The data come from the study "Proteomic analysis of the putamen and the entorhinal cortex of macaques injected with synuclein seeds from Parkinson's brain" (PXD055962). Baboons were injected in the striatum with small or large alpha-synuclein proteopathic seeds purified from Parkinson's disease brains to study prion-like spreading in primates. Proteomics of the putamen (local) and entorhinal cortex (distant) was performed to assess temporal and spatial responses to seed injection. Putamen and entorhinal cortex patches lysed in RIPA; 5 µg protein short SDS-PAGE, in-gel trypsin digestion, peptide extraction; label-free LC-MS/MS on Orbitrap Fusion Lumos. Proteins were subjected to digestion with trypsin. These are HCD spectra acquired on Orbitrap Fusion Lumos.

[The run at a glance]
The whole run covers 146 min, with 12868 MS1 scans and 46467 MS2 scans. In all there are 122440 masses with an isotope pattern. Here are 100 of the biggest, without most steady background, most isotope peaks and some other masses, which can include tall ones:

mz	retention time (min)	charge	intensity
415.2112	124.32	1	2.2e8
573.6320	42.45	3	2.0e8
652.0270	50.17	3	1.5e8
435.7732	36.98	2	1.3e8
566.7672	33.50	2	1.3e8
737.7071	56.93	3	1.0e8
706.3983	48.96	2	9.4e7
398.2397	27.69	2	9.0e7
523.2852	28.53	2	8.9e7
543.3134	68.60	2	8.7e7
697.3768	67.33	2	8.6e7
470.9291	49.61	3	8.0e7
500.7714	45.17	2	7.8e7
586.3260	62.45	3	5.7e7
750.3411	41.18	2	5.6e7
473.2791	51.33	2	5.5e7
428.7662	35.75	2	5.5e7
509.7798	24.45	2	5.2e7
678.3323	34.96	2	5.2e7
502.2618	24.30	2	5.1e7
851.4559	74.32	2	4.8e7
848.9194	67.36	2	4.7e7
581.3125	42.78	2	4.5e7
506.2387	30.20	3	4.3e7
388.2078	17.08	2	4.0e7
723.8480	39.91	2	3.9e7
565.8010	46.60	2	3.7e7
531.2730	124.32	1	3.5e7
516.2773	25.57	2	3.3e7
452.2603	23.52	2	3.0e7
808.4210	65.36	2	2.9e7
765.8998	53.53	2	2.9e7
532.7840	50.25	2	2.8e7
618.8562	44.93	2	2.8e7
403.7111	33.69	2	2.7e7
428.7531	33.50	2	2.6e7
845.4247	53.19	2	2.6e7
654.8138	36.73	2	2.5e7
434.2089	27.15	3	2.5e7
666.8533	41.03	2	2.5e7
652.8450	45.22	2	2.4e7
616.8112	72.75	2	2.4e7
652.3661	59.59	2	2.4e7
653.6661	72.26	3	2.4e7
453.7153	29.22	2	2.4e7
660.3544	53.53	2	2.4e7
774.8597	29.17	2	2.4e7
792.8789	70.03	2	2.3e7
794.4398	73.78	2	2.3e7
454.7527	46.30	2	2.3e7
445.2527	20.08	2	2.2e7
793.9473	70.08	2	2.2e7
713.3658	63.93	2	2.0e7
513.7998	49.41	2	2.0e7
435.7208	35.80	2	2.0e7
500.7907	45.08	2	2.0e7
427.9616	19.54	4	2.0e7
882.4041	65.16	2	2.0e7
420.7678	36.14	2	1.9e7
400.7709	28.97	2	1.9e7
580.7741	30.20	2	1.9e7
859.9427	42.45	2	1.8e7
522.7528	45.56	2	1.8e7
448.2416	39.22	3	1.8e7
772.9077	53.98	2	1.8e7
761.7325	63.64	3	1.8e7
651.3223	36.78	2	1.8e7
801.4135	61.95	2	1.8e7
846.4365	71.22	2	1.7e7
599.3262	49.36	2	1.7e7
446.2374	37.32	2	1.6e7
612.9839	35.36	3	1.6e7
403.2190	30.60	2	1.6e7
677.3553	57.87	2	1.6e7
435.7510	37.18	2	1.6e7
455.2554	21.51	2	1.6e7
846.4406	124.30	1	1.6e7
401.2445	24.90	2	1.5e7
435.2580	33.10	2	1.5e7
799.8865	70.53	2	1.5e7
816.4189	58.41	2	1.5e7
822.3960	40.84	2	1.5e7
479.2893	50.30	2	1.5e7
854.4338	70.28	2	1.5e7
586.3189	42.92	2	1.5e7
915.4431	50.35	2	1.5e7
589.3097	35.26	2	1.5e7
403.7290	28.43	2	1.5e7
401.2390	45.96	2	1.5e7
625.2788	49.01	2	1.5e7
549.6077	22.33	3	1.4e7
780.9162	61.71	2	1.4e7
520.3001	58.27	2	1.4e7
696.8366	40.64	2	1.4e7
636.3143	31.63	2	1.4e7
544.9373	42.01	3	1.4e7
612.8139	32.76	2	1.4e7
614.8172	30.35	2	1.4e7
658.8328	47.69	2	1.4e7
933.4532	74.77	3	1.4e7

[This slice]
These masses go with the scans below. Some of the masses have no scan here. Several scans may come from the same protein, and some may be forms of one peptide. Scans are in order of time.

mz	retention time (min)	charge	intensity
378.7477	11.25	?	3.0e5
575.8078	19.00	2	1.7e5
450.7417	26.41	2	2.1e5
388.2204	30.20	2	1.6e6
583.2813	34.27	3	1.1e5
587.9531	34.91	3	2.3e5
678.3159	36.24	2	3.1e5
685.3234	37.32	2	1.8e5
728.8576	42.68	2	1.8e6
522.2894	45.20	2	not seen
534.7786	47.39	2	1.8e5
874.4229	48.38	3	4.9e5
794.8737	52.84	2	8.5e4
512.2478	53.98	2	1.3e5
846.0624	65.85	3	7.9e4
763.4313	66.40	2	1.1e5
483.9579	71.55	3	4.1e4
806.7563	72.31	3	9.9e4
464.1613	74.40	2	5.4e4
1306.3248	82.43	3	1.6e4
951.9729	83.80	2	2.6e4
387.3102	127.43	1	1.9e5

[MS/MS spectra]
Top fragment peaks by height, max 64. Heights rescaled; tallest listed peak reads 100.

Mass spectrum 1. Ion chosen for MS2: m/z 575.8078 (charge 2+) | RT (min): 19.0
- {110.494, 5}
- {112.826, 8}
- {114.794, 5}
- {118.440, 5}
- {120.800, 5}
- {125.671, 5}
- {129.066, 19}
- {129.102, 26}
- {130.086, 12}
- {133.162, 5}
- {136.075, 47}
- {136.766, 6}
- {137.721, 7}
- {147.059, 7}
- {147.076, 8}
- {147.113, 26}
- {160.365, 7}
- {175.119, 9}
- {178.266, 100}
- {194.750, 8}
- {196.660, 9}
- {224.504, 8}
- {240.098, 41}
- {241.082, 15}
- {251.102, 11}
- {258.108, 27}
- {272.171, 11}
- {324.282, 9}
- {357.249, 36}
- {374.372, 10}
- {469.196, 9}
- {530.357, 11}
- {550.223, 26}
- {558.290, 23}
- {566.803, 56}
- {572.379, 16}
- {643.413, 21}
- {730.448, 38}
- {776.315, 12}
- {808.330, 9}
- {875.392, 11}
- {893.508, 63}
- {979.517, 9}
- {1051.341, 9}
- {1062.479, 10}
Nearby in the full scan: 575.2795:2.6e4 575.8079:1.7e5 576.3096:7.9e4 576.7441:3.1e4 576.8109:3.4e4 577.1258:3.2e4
Marked peaks: [(147.11, "y1 +K"), (357.25, "y3 +PL"), (572.38, "y5 +SK"), (643.41, "y6 +A"), (730.45, "y7 +S"), (893.51, "y8 +Y"), (258.11, "b2 +EQ"), (129.10, "y1-H2O"), (130.09, "y1-NH3"), (240.10, "b2-H2O"), (241.08, "b2-NH3"), (566.80, "precursor-H2O 2+"), (251.10, "internal YS"), (136.08, "Imm-Y")]
Possible sequences: {"EQYSASKPLK": "99%"}
Source protein: Adenosylhomocysteinase (AHCY, A0A096NUT0, Papio anubis)

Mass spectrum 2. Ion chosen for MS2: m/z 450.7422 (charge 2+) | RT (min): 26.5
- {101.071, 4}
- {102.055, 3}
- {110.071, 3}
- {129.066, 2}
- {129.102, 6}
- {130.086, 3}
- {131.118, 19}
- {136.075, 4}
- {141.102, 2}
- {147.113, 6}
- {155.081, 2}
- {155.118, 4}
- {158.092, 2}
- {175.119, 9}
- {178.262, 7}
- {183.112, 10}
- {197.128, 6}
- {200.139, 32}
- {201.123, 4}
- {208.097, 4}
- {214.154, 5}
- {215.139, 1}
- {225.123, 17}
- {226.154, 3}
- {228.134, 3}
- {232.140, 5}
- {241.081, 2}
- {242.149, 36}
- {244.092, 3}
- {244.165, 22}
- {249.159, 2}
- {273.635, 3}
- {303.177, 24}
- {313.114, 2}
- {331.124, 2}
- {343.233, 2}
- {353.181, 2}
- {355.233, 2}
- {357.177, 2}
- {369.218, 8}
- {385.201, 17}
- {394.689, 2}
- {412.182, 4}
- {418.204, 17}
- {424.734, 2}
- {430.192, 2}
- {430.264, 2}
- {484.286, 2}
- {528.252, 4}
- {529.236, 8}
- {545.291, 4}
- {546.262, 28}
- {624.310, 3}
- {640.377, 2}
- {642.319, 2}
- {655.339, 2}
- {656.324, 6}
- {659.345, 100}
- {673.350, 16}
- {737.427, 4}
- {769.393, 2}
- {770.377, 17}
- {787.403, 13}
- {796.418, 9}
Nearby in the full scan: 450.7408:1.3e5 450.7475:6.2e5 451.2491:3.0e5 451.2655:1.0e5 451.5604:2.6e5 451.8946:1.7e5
Marked peaks: [(147.11, "y1 +K"), (244.17, "y2 +P"), (343.23, "y3 +V"), (430.26, "y4 +S"), (545.29, "y5 +D"), (673.35, "y6 +Q"), (228.13, "b2 +NI"), (129.10, "y1-H2O"), (130.09, "y1-NH3"), (226.15, "y2-H2O"), (655.34, "y6-H2O"), (656.32, "y6-NH3"), (200.14, "a2"), (313.11, "internal QDS-H2O"), (331.12, "internal QDS"), (357.18, "internal IQD"), (430.19, "internal QDSV"), (101.07, "Imm-Q")]
Possible sequences: {"NIQDSVPK": "98%"}
Source protein: Dynamin-1-like protein (DNM1L, A0A096NYR0, Papio anubis)
Probably mixed in: IQLQDAGR, 2+, precursor 450.75. Ions: y1 175.12, y2 232.14, b2 242.15, y3 303.18, b3 355.23, y4 418.20, y5 546.26, y6 659.35, y7 787.40

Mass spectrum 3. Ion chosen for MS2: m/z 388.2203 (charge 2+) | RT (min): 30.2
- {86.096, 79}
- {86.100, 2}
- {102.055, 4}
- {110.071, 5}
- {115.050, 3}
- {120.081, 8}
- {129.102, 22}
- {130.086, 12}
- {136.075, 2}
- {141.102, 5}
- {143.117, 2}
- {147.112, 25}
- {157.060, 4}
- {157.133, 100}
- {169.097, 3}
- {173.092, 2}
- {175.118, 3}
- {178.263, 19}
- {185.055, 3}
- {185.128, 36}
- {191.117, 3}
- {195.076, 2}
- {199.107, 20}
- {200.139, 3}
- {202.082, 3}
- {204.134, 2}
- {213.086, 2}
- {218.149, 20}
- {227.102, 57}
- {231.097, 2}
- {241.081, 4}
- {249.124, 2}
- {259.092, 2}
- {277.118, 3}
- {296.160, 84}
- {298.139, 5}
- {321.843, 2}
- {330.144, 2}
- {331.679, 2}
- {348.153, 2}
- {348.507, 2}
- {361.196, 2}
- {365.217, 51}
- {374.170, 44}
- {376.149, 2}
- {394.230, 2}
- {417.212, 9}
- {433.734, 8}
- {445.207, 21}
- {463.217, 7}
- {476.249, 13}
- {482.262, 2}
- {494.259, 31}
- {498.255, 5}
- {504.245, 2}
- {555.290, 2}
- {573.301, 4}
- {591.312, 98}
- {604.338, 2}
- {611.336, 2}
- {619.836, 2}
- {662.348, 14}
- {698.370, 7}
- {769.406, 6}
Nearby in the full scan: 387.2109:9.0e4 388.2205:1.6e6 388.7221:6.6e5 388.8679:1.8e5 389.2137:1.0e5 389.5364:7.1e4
Marked peaks: [(147.11, "y1 +K"), (218.15, "y2 +A"), (365.22, "y3 +F"), (494.26, "y4 +E"), (591.31, "y5 +P"), (296.16, "y5 2+"), (662.35, "y6 +A"), (331.68, "y6 2+"), (185.13, "b2 +LA"), (129.10, "y1-H2O"), (130.09, "y1-NH3"), (200.14, "y2-H2O"), (476.25, "y4-H2O"), (573.30, "y5-H2O"), (157.13, "a2"), (141.10, "internal AP-CO"), (169.10, "internal AP"), (199.11, "internal PE-CO"), (227.10, "internal PE"), (249.12, "internal EF-CO"), (277.12, "internal EF"), (298.14, "internal APE"), (330.14, "internal EFA-H2O"), (348.15, "internal EFA"), (374.17, "internal PEF"), (445.21, "internal APEF"), (86.10, "Imm-L/I"), (102.06, "Imm-E"), (120.08, "Imm-F")]
Possible sequences: {"LAPEFAK": "95%"}
Source protein: Peroxiredoxin-6 (PRDX6, A0A096NR25, Papio anubis)
Probably mixed in: SNPPASIHWR, 3+, precursor 388.87. Ions: y1 175.12, b2 202.08, y2 361.20, y3 498.26, y4 611.34, y5 698.37, y6 769.41

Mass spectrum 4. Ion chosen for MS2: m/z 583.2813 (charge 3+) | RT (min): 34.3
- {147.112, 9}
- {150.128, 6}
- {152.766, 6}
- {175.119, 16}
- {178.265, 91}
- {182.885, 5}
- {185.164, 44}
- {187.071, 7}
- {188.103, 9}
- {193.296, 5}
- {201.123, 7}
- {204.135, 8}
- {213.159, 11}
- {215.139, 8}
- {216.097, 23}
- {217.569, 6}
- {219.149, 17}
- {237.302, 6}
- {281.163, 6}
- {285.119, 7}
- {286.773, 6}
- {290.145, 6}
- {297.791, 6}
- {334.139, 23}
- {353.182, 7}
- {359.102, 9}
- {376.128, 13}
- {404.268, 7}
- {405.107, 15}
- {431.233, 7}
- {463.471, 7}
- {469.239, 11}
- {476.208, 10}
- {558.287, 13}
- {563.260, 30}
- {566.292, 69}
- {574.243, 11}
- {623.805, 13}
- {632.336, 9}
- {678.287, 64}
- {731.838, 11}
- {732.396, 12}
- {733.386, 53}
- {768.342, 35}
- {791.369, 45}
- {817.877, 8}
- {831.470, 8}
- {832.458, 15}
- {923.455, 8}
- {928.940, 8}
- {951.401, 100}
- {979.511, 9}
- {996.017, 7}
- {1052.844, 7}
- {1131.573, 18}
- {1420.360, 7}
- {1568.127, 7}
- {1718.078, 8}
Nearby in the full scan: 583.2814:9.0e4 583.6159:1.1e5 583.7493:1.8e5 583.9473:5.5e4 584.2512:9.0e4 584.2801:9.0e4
Marked peaks: [(147.11, "y1 +K"), (204.14, "y2 +G"), (558.29, "y5 +PQE"), (469.24, "y8 2+ +HEL"), (1131.57, "y10 +PP"), (566.29, "y10 2+"), (623.81, "y11 2+ +D"), (768.34, "y13 2+ +C(cam)E"), (817.88, "y14 2+ +V"), (213.16, "b2 +LV"), (185.16, "a2"), (405.11, "internal C(cam)ED")]
Possible sequences: {"LVC(cam)EDPPHELPQEGK": "99%"}
Source protein: Phosphodiesterase (PDE2A, A0A2I3MVC2, Papio anubis)
Probably mixed in: TNC(cam)LDC(cam)LDR, 2+, precursor 583.75. Ions: y1 175.12, b2 216.10, y2 290.15, b3 376.13, y4 563.26, y5 678.29, y6 791.37, y7 951.40

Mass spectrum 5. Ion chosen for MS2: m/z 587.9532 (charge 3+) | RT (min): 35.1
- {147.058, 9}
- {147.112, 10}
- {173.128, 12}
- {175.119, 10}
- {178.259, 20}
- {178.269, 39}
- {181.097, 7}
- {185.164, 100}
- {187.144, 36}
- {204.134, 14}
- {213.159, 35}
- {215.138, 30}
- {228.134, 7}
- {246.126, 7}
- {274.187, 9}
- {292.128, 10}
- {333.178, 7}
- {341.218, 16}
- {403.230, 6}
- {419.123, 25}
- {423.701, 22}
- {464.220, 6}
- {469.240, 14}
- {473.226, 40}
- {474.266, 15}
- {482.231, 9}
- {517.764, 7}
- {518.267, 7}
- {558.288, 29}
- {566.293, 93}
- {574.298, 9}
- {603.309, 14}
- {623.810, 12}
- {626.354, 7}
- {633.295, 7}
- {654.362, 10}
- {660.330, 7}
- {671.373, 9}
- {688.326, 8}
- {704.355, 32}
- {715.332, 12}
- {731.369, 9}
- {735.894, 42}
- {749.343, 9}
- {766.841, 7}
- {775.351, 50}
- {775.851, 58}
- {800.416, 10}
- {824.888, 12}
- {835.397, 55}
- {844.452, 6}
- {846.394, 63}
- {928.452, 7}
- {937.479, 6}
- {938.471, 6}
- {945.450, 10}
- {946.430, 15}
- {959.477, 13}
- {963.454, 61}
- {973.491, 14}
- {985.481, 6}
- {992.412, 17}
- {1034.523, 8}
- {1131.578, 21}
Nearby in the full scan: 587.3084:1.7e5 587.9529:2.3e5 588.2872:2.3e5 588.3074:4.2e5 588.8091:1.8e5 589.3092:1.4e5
Relative to scan 4, the neutral mass is about 14.02 Da heavier. Shared peaks include that scan's b2, y1, y2, y5, y8 2+, y10, y10 2+ and y11 2+. Shifted by that mass, divided by the ion's charge: scan 4's y13 2+ to 775.35, y14 2+ to 824.89.
Marked peaks: [(147.11, "y1 +K"), (204.13, "y2 +G"), (333.18, "y3 +E"), (558.29, "y5 +PQ"), (671.37, "y6 +L"), (800.42, "y7 +E"), (937.48, "y8 +H"), (469.24, "y8 2+"), (1034.52, "y9 +P"), (517.76, "y9 2+"), (1131.58, "y10 +P"), (566.29, "y10 2+"), (623.81, "y11 2+ +D"), (688.33, "y12 2+ +E"), (775.35, "y13 2+ +C(pam)"), (824.89, "y14 2+ +V"), (213.16, "b2 +LV"), (766.84, "y13-NH3 2+"), (185.16, "a2"), (419.12, "internal C(pam)ED"), (574.30, "internal PPHEL"), (518.27, "y9 2+ 13C"), (775.85, "y13 2+ 13C")]
Possible sequences: {"LVC(pam)EDPPHELPQEGK": "90%"}
Source protein: Phosphodiesterase (PDE2A, A0A2I3MVC2, Papio anubis)

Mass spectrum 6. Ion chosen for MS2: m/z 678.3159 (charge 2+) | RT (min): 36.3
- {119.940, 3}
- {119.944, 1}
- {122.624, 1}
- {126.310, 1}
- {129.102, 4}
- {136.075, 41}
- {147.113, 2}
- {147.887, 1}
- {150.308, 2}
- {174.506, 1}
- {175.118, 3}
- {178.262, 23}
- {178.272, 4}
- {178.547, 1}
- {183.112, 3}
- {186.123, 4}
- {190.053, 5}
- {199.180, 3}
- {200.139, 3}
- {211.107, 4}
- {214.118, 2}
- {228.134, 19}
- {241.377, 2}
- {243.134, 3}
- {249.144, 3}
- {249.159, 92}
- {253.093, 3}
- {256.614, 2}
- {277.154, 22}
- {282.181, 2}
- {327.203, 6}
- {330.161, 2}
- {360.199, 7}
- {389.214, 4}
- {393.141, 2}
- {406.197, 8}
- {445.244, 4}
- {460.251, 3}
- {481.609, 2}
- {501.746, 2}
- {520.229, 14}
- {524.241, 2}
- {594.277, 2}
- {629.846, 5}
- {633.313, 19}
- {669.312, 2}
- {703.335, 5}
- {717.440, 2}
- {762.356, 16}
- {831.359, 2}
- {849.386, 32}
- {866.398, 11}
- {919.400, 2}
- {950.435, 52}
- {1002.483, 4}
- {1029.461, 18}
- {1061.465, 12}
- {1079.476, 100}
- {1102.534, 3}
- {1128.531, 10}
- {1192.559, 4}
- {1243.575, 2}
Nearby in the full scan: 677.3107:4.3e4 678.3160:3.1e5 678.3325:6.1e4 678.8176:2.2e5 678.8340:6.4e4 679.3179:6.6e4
Marked peaks: [(175.12, "y1 +R"), (360.20, "y4 +GGA"), (520.23, "y5 +C(cam)"), (633.31, "y6 +L"), (762.36, "y7 +E"), (849.39, "y8 +S"), (950.44, "y9 +T"), (1079.48, "y10 +E"), (1192.56, "y11 +I"), (277.15, "b2 +YI"), (406.20, "b3 +E"), (594.28, "b5 +TS"), (1061.47, "y10-H2O"), (249.16, "a2"), (669.31, "precursor-H2O 2+"), (243.13, "internal IE"), (136.08, "Imm-Y")]
Possible sequences: {"YIETSELC(cam)GGAR": "99%"}
Source protein: Dynamin-1-like protein (DNM1L, A0A096NYR0, Papio anubis)

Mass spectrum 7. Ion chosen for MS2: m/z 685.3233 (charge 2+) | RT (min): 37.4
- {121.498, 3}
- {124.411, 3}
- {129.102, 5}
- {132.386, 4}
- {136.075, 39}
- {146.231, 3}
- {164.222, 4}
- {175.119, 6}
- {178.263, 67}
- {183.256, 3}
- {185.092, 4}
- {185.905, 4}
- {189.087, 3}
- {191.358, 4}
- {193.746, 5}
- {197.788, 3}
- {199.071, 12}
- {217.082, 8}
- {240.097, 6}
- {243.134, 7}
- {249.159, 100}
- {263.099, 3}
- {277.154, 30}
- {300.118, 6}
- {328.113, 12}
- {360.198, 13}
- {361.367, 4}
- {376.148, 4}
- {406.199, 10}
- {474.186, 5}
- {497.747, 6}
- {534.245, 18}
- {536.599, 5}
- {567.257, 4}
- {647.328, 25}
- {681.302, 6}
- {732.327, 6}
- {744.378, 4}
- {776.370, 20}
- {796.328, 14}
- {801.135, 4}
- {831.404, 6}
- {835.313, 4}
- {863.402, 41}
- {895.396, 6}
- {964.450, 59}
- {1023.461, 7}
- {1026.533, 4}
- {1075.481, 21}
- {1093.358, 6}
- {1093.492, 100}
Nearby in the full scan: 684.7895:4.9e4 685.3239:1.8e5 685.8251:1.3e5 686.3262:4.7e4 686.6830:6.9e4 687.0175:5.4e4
Compared with scan 6, this peptide measures about 14.01 Da heavier. Recurring here: scan 6's b2, b3, y1 and y4. Moved by the same mass: that scan's y5 to 534.25, y6 to 647.33, y7 to 776.37, y8 to 863.40, y9 to 964.45.
Marked peaks: [(175.12, "y1 +R"), (360.20, "y4 +GGA"), (534.25, "y5 +C(pam)"), (647.33, "y6 +L"), (776.37, "y7 +E"), (863.40, "y8 +S"), (964.45, "y9 +T"), (1093.49, "y10 +E"), (277.15, "b2 +YI"), (406.20, "b3 +E"), (1075.48, "y10-H2O"), (249.16, "a2"), (189.09, "internal TS"), (199.07, "internal SE-H2O"), (217.08, "internal SE"), (243.13, "internal IE"), (136.08, "Imm-Y")]
Possible sequences: {"YIETSELC(pam)GGAR": "90%"}
Source protein: Dynamin-1-like protein (DNM1L, A0A096NYR0, Papio anubis)

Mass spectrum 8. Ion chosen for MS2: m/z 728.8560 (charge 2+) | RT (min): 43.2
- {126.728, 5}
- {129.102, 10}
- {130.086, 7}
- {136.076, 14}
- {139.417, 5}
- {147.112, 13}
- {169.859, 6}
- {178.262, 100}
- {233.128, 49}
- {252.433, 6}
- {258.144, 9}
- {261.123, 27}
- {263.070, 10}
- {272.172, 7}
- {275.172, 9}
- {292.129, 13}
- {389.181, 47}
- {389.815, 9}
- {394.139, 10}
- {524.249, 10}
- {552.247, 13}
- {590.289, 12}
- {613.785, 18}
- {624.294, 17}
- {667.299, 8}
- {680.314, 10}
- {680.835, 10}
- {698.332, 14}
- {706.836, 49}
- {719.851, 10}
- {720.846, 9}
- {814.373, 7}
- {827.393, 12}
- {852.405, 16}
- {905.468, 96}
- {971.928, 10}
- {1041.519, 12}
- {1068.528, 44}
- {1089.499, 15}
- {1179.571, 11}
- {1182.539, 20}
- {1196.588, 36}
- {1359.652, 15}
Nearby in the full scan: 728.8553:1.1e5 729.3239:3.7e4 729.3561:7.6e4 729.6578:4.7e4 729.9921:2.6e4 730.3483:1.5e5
Marked peaks: [(147.11, "y1 +K"), (275.17, "y2 +Q"), (624.29, "y5 +TPE(na)"), (905.47, "y8 +PAL"), (1068.53, "y9 +Y"), (1196.59, "y10 +Q"), (1359.65, "y11 +Y"), (261.12, "b2 +PY"), (389.18, "b3 +Q"), (552.25, "b4 +Y"), (1182.54, "b10"), (129.10, "y1-H2O"), (130.09, "y1-NH3"), (258.14, "y2-NH3"), (1179.57, "y10-NH3"), (590.29, "y10-NH3 2+"), (233.13, "a2"), (524.25, "a4"), (719.85, "precursor-H2O 2+"), (292.13, "internal YQ"), (136.08, "Imm-Y")]
Possible sequences: {"PYQYPALTPEQK + a sodium ion in place of a proton (+21.982 Da) (site open)": "90%"}
Source protein: Fructose-bisphosphate aldolase (A0A2I3LTA4, Papio anubis)

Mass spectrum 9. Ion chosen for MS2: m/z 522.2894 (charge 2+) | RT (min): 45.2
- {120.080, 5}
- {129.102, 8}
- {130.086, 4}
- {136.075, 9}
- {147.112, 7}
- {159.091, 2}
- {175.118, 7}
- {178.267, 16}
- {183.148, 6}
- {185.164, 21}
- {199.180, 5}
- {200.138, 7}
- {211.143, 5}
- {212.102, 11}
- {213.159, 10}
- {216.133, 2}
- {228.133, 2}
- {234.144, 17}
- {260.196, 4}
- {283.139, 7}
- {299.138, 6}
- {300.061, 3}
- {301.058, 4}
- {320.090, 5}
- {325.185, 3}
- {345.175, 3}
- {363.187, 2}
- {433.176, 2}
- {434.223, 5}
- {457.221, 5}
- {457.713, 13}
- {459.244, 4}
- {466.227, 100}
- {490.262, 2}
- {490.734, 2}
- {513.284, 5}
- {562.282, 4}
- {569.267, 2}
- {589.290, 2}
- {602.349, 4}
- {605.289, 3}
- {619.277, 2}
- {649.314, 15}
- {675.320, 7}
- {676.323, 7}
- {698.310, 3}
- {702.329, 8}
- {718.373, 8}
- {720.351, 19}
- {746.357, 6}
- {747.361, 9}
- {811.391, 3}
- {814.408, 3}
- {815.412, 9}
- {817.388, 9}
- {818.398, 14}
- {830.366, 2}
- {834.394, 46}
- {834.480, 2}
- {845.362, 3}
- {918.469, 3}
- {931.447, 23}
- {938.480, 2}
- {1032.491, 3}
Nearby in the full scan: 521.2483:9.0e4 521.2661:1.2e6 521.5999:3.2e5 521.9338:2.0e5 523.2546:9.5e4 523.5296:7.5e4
Marked peaks: [(147.11, "y1 +K"), (234.14, "y2 +S"), (363.19, "y3 +E"), (345.18, "y6 2+ +TPQ"), (129.10, "y1-H2O"), (130.09, "y1-NH3"), (216.13, "y2-H2O"), (199.18, "a2"), (513.28, "precursor-H2O 2+")]
Possible sequences: {"ILAGTPQESK": "90%"}
Source protein: Neurite extension and migration factor (NEXMIF, A0A096NAL9, Papio anubis)
Probably mixed in: IVIGM(ox)DVAASEFHR, 3+, precursor 520.93. Ions: y1 175.12, b2 213.16, y3 459.24, y5 675.32, y6 746.36, y7 817.39

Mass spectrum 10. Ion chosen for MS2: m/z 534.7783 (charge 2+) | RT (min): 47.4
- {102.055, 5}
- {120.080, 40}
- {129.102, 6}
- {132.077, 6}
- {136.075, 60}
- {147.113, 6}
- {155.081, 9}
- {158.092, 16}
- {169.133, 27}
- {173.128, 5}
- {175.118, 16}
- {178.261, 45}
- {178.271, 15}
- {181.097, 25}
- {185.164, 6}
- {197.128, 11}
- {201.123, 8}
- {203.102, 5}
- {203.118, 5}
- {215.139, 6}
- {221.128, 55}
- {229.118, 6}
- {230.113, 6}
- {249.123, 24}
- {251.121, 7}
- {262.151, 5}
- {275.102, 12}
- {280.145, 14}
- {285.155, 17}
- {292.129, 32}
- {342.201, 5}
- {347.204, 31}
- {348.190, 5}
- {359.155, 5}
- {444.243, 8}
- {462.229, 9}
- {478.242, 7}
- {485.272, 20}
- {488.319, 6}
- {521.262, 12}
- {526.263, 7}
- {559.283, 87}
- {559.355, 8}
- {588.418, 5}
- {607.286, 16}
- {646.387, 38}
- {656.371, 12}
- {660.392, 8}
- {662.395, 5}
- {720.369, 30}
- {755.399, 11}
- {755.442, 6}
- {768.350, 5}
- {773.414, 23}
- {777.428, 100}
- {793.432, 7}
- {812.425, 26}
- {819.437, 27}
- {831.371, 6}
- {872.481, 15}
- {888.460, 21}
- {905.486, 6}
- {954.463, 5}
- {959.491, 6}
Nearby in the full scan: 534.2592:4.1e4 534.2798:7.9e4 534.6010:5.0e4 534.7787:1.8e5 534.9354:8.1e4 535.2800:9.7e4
Marked peaks: [(175.12, "y1 +R"), (262.15, "y2 +S"), (488.32, "y4 +LL"), (559.36, "y5 +A"), (646.39, "y6 +S"), (777.43, "y7 +M"), (905.49, "y8 +Q"), (292.13, "b2 +YQ"), (158.09, "y1-NH3"), (888.46, "y8-NH3"), (444.24, "y8-H2O 2+"), (275.10, "b2-NH3"), (526.26, "precursor-NH3 2+"), (136.08, "Imm-Y")]
Possible sequences: {"YQMSALLSR": "99%"}
Source protein: Reticulon (RTN3, A0A2I3LIZ9, Papio anubis)

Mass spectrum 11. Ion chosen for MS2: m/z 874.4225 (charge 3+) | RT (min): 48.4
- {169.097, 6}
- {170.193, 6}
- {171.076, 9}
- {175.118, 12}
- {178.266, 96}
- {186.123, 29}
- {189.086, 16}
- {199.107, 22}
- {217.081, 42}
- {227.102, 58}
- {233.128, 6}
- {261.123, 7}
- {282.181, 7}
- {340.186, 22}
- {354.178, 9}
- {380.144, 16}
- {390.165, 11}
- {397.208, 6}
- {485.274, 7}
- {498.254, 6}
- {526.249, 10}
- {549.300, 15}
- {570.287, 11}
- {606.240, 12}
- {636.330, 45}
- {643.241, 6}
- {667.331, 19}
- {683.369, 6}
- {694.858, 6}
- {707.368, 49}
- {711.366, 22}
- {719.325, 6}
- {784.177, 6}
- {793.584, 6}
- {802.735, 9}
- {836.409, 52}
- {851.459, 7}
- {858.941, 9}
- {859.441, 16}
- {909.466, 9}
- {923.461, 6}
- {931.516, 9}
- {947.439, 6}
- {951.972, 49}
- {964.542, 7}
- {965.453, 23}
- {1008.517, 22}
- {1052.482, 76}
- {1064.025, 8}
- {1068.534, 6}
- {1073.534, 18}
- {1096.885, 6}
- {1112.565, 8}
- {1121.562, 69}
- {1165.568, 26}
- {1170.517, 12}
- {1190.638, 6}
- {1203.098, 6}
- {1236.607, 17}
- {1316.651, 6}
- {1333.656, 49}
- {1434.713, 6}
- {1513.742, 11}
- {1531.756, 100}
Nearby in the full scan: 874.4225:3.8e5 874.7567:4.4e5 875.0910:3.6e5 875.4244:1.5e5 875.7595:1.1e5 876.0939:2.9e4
Marked peaks: [(175.12, "y1 +R"), (549.30, "y5"), (636.33, "y6 +S"), (707.37, "y7 +A"), (836.41, "y8 +E"), (965.45, "y9 +E"), (1052.48, "y10 +S"), (1165.57, "y11 +L"), (1236.61, "y12 +A"), (1333.66, "y13 +P"), (667.33, "y13 2+"), (1434.71, "y14 +T"), (1531.76, "y15 +P"), (858.94, "y17 2+ +GK"), (923.46, "y18 2+ +E"), (951.97, "y19 2+ +G"), (1008.52, "y20 2+ +I"), (1121.56, "y22 2+ +PE"), (1203.10, "y23 2+ +Y"), (217.08, "b2 +TD"), (380.14, "b3 +Y"), (606.24, "b5 +PE"), (719.33, "b6 +I"), (947.44, "y9-H2O"), (1513.74, "y15-H2O"), (1064.03, "y21-H2O 2+"), (1112.57, "y22-H2O 2+"), (189.09, "a2"), (169.10, "internal PA"), (186.12, "internal GK"), (199.11, "internal PT"), (227.10, "internal PE"), (233.13, "internal YP-CO"), (261.12, "internal YP"), (282.18, "internal PAL"), (340.19, "internal PEI"), (390.17, "internal YPE"), (397.21, "internal PEIG"), (498.25, "internal PALSE"), (526.25, "internal PEIGE"), (859.44, "y17 2+ 13C")]
Possible sequences: {"TDYPEIGEGKPTPALSEEASSSSIR": "99%"}
Source protein: MICOS complex subunit MIC60 (IMMT, A0A096NZY1, Papio anubis)

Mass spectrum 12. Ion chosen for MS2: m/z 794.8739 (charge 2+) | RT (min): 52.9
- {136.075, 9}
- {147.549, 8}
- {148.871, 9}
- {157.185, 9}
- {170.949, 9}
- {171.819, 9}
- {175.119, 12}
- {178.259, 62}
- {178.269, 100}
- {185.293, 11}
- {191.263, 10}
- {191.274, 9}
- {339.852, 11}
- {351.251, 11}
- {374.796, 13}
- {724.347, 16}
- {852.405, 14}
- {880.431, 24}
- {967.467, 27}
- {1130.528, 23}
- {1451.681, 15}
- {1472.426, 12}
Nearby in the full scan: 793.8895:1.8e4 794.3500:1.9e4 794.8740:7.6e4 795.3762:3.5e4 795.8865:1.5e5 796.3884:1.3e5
Marked peaks: nothing assigned
Possible sequences: unknown

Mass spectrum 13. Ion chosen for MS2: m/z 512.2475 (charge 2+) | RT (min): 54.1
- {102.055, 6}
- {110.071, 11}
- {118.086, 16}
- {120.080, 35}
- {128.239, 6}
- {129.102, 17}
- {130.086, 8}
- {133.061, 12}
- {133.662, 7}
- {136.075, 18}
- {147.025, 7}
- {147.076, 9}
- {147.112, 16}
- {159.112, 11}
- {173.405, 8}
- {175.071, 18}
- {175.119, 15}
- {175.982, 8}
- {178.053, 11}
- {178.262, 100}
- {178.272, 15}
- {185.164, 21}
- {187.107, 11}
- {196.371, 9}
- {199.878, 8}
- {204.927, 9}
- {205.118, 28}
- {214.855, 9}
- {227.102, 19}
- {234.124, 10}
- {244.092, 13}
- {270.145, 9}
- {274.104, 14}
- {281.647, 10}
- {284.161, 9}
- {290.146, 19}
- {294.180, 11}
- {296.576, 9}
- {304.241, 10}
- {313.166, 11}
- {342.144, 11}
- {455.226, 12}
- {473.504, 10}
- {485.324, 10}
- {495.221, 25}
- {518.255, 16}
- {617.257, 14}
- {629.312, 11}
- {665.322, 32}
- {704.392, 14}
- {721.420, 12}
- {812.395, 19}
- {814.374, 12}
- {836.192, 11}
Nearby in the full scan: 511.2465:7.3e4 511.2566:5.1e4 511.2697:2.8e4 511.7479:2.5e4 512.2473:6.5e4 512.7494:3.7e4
Marked peaks: [(175.12, "y1 +R"), (290.15, "y2 +D"), (518.26, "y4 +LD"), (665.32, "y5 +F"), (812.40, "y6 +F"), (455.23, "y7 2+ +P"), (342.14, "b3-NH3"), (120.08, "Imm-F")]
Possible sequences: {"NPFFLDDR": "99%"}
Source protein: Acid ceramidase (ASAH1, A0A2I3NBT2, Papio anubis)

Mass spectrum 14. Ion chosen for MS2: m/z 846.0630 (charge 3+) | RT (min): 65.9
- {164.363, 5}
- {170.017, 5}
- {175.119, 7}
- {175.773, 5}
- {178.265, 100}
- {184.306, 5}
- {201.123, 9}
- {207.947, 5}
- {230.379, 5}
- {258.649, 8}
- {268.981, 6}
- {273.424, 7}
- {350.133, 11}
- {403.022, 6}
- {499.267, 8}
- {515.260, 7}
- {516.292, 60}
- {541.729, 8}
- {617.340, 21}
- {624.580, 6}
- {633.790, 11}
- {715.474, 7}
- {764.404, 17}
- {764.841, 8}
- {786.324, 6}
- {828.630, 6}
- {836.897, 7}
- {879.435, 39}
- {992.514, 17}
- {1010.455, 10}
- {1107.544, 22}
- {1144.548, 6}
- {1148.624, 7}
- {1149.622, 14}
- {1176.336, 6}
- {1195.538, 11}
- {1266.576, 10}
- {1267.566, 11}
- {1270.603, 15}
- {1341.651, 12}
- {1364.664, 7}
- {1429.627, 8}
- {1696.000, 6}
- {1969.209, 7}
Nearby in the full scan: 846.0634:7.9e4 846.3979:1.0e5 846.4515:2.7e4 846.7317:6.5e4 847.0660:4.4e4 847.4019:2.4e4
Marked peaks: [(175.12, "y1 +R"), (516.29, "y4 +PPF"), (258.65, "y4 2+"), (617.34, "y5 +T"), (764.40, "y6 +F"), (879.44, "y7 +D"), (992.51, "y8 +I"), (1107.54, "y9 +D"), (1270.60, "y10 +Y"), (1341.65, "y11 +A"), (515.26, "b4"), (1010.46, "b9"), (1195.54, "b11 +GQ"), (1266.58, "b12 +A"), (633.79, "b12 2+"), (1429.63, "b13 +Y"), (499.27, "y4-NH3"), (350.13, "internal AYD")]
Possible sequences: {"ITYHPDGPEGQAYDIDFTPPFR": "99%"}
Source protein: Lysine--tRNA ligase (KARS1, A0A096NUI5, Papio anubis)

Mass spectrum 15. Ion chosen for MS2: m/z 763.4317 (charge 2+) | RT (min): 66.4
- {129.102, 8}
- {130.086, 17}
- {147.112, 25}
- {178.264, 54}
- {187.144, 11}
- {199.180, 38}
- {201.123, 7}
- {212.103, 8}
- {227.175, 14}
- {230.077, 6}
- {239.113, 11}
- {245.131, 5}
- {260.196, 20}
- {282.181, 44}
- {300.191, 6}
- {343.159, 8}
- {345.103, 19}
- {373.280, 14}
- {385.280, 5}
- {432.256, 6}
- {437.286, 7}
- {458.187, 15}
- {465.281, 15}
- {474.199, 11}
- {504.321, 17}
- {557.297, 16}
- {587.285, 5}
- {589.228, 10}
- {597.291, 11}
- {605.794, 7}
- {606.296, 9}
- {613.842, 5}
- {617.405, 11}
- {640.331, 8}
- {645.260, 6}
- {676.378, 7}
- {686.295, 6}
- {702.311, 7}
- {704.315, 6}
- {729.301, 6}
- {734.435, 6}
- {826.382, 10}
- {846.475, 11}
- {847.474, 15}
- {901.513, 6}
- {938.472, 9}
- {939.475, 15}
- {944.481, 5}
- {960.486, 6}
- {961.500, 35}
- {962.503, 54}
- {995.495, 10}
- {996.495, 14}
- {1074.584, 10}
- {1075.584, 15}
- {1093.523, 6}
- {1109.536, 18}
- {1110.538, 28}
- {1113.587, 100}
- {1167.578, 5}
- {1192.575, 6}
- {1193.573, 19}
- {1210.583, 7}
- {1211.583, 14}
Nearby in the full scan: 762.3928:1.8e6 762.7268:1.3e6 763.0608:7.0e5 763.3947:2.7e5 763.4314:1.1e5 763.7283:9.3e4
Marked peaks: [(432.26, "y4"), (901.51, "y8"), (1113.59, "y10 +PD"), (557.30, "y10 2+"), (613.84, "y11 2+ +L"), (300.19, "b3 +VSL"), (282.18, "b3-H2O")]
Possible sequences: {"VSLLPDEQIVGISR": "90%"}
Source protein: Synaptotagmin-12 (SYT12, A0A096N5Y7, Papio anubis)

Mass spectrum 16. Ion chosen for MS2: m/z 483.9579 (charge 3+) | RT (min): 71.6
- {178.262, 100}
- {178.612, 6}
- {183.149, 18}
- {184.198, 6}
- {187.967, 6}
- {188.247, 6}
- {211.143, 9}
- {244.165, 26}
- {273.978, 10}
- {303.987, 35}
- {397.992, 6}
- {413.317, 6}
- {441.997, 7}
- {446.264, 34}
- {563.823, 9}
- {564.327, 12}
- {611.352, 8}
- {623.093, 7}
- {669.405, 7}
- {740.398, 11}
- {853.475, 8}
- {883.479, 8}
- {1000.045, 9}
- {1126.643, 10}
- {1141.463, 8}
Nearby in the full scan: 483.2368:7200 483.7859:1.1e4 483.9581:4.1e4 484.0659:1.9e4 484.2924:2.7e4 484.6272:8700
Marked peaks: [(244.17, "y2 +PK"), (1126.64, "y9"), (563.82, "y9 2+"), (446.26, "y11 3+ +PL"), (211.14, "b2 +LP"), (183.15, "a2")]
Possible sequences: {"LPLYGLHLWLPK": "90%"}
Source protein: NADH-ubiquinone oxidoreductase chain 4 (ND4, K9MUQ8, Papio anubis)

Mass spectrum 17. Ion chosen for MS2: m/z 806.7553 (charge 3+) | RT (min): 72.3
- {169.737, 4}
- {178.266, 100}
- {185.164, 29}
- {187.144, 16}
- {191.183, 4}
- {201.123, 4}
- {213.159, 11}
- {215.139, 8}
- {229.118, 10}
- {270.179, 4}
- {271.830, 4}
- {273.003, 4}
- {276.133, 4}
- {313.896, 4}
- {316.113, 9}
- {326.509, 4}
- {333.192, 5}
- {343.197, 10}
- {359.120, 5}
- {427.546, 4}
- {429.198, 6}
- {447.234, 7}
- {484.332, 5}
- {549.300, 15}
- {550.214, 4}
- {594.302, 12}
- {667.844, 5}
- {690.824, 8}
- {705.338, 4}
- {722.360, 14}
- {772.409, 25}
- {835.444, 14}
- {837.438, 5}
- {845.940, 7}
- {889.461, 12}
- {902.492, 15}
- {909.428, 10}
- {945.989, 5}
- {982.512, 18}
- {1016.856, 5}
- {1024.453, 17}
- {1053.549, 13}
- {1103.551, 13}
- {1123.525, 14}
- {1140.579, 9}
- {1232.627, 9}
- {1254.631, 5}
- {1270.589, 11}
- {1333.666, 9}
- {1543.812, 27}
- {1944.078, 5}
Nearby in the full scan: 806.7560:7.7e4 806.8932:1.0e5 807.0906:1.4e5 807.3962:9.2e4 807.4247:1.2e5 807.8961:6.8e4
Marked peaks: [(902.49, "y8"), (1232.63, "y11 +GC(cam)L"), (1333.67, "y12 +T"), (1543.81, "y14 +PL"), (772.41, "y14 2+"), (845.94, "y15 2+ +F"), (889.46, "y16 2+ +S"), (945.99, "y17 2+ +I"), (1103.55, "y20 2+ +GEE"), (213.16, "b2 +VL"), (270.18, "b3 +G"), (837.44, "y15-NH3 2+"), (185.16, "a2"), (316.11, "internal GEE"), (429.20, "internal LGEE")]
Possible sequences: {"VLGEEISFPLTGC(cam)LGQVVEDKK": "90%"}
Source protein: Phosphodiesterase (PDE2A, A0A2I3MVC2, Papio anubis)
Probably mixed in: LDENSAFLQFNWK, 2+, precursor 806.39. Ions: b2 229.12, y2 333.19, y3 447.23, y4 594.30, y5 722.36, y6 835.44, y7 982.51, y8 1053.55, y9 1140.58

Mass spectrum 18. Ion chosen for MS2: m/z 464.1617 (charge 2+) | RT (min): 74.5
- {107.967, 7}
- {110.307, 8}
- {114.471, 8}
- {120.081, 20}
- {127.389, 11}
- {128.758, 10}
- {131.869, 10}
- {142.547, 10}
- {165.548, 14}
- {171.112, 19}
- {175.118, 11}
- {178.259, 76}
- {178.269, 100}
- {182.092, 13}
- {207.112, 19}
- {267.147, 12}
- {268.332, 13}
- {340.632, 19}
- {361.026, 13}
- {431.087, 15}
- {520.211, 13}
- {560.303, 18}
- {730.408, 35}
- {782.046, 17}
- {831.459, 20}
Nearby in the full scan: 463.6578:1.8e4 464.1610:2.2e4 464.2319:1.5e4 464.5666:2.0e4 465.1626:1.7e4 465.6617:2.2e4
Marked peaks: nothing assigned
Possible sequences: none found

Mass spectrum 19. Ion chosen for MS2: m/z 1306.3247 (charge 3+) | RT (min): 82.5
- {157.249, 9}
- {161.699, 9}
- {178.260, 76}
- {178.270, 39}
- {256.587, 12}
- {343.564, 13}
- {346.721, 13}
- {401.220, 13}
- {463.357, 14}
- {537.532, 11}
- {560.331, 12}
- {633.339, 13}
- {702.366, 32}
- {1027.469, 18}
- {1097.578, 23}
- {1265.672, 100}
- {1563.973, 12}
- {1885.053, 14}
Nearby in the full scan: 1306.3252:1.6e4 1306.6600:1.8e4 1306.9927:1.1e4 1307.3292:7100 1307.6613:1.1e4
Marked peaks: [(702.37, "y6"), (1097.58, "y10"), (1265.67, "y12 +PA"), (633.34, "y12 2+"), (1027.47, "b11")]
Possible sequences: {"(pyro)-QKGDTPASSTAPTEAAQIISAAGDTLSVPAPAVQPEESLK": "60%"}
Source protein: MICOS complex subunit MIC60 (IMMT, A0A096NZY1, Papio anubis), if the peptide is right

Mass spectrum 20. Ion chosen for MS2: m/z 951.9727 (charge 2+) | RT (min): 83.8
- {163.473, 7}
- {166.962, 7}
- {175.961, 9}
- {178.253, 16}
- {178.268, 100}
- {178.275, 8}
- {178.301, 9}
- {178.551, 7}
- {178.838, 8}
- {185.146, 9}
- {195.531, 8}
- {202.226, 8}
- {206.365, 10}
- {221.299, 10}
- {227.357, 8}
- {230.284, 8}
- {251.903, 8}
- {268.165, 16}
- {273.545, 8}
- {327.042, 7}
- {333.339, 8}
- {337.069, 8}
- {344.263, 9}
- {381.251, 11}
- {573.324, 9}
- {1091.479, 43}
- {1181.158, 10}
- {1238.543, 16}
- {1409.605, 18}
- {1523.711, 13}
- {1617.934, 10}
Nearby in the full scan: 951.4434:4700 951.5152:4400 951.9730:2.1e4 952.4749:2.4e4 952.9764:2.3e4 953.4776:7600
Marked peaks: [(1091.48, "y9"), (1238.54, "y10 +F"), (1409.61, "y12 +GN"), (268.17, "b3 +LPG"), (381.25, "b4 +L")]
Possible sequences: {"LPGLLGNFPGPFEEEMR": "90%"}
Source protein: Acid ceramidase (ASAH1, A0A2I3NBT2, Papio anubis)

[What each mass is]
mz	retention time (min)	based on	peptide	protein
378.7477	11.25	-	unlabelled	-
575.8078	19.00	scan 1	EQYSASKPLK	AHCY
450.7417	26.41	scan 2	NIQDSVPK	DNM1L
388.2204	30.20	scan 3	LAPEFAK	PRDX6
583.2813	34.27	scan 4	LVC(cam)EDPPHELPQEGK	PDE2A
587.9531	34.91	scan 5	LVC(pam)EDPPHELPQEGK	PDE2A
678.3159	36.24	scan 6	YIETSELC(cam)GGAR	DNM1L
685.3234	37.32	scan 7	YIETSELC(pam)GGAR	DNM1L
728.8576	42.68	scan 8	PYQYPALTPEQK with a sodium ion in place of a proton (+21.982 Da); the site is not settled	Fructose-bisphosphate aldolase (A0A2I3LTA4)
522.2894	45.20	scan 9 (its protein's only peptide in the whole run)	ILAGTPQESK	NEXMIF (rests on one peptide)
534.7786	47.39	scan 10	YQMSALLSR	RTN3
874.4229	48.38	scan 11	TDYPEIGEGKPTPALSEEASSSSIR	IMMT
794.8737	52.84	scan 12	unlabelled	-
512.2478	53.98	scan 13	NPFFLDDR	ASAH1
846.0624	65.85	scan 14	ITYHPDGPEGQAYDIDFTPPFR	KARS1
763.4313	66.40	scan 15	VSLLPDEQIVGISR	SYT12
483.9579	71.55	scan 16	LPLYGLHLWLPK	ND4
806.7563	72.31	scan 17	VLGEEISFPLTGC(cam)LGQVVEDKK	PDE2A
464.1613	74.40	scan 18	unlabelled	-
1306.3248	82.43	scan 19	(pyro)-QKGDTPASSTAPTEAAQIISAAGDTLSVPAPAVQPEESLK (uncertain)	IMMT, if the peptide is right
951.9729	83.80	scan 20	LPGLLGNFPGPFEEEMR	ASAH1
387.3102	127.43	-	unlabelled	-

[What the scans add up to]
- Scans 2, 6 and 7: 2 peptides of Dynamin-1-like protein (DNM1L, A0A096NYR0, Papio anubis). These scans cover residues 367-378 and 674-681 of its 749 residues.
- Scans 4, 5 and 17: 2 peptides of Phosphodiesterase (PDE2A, A0A2I3MVC2, Papio anubis). These scans cover residues 93-107 and 284-305 of its 942 residues.
- Scans 13 and 20: 2 peptides of Acid ceramidase (ASAH1, A0A2I3NBT2, Papio anubis). These scans cover residues 117-133 and 342-349 of its 411 residues.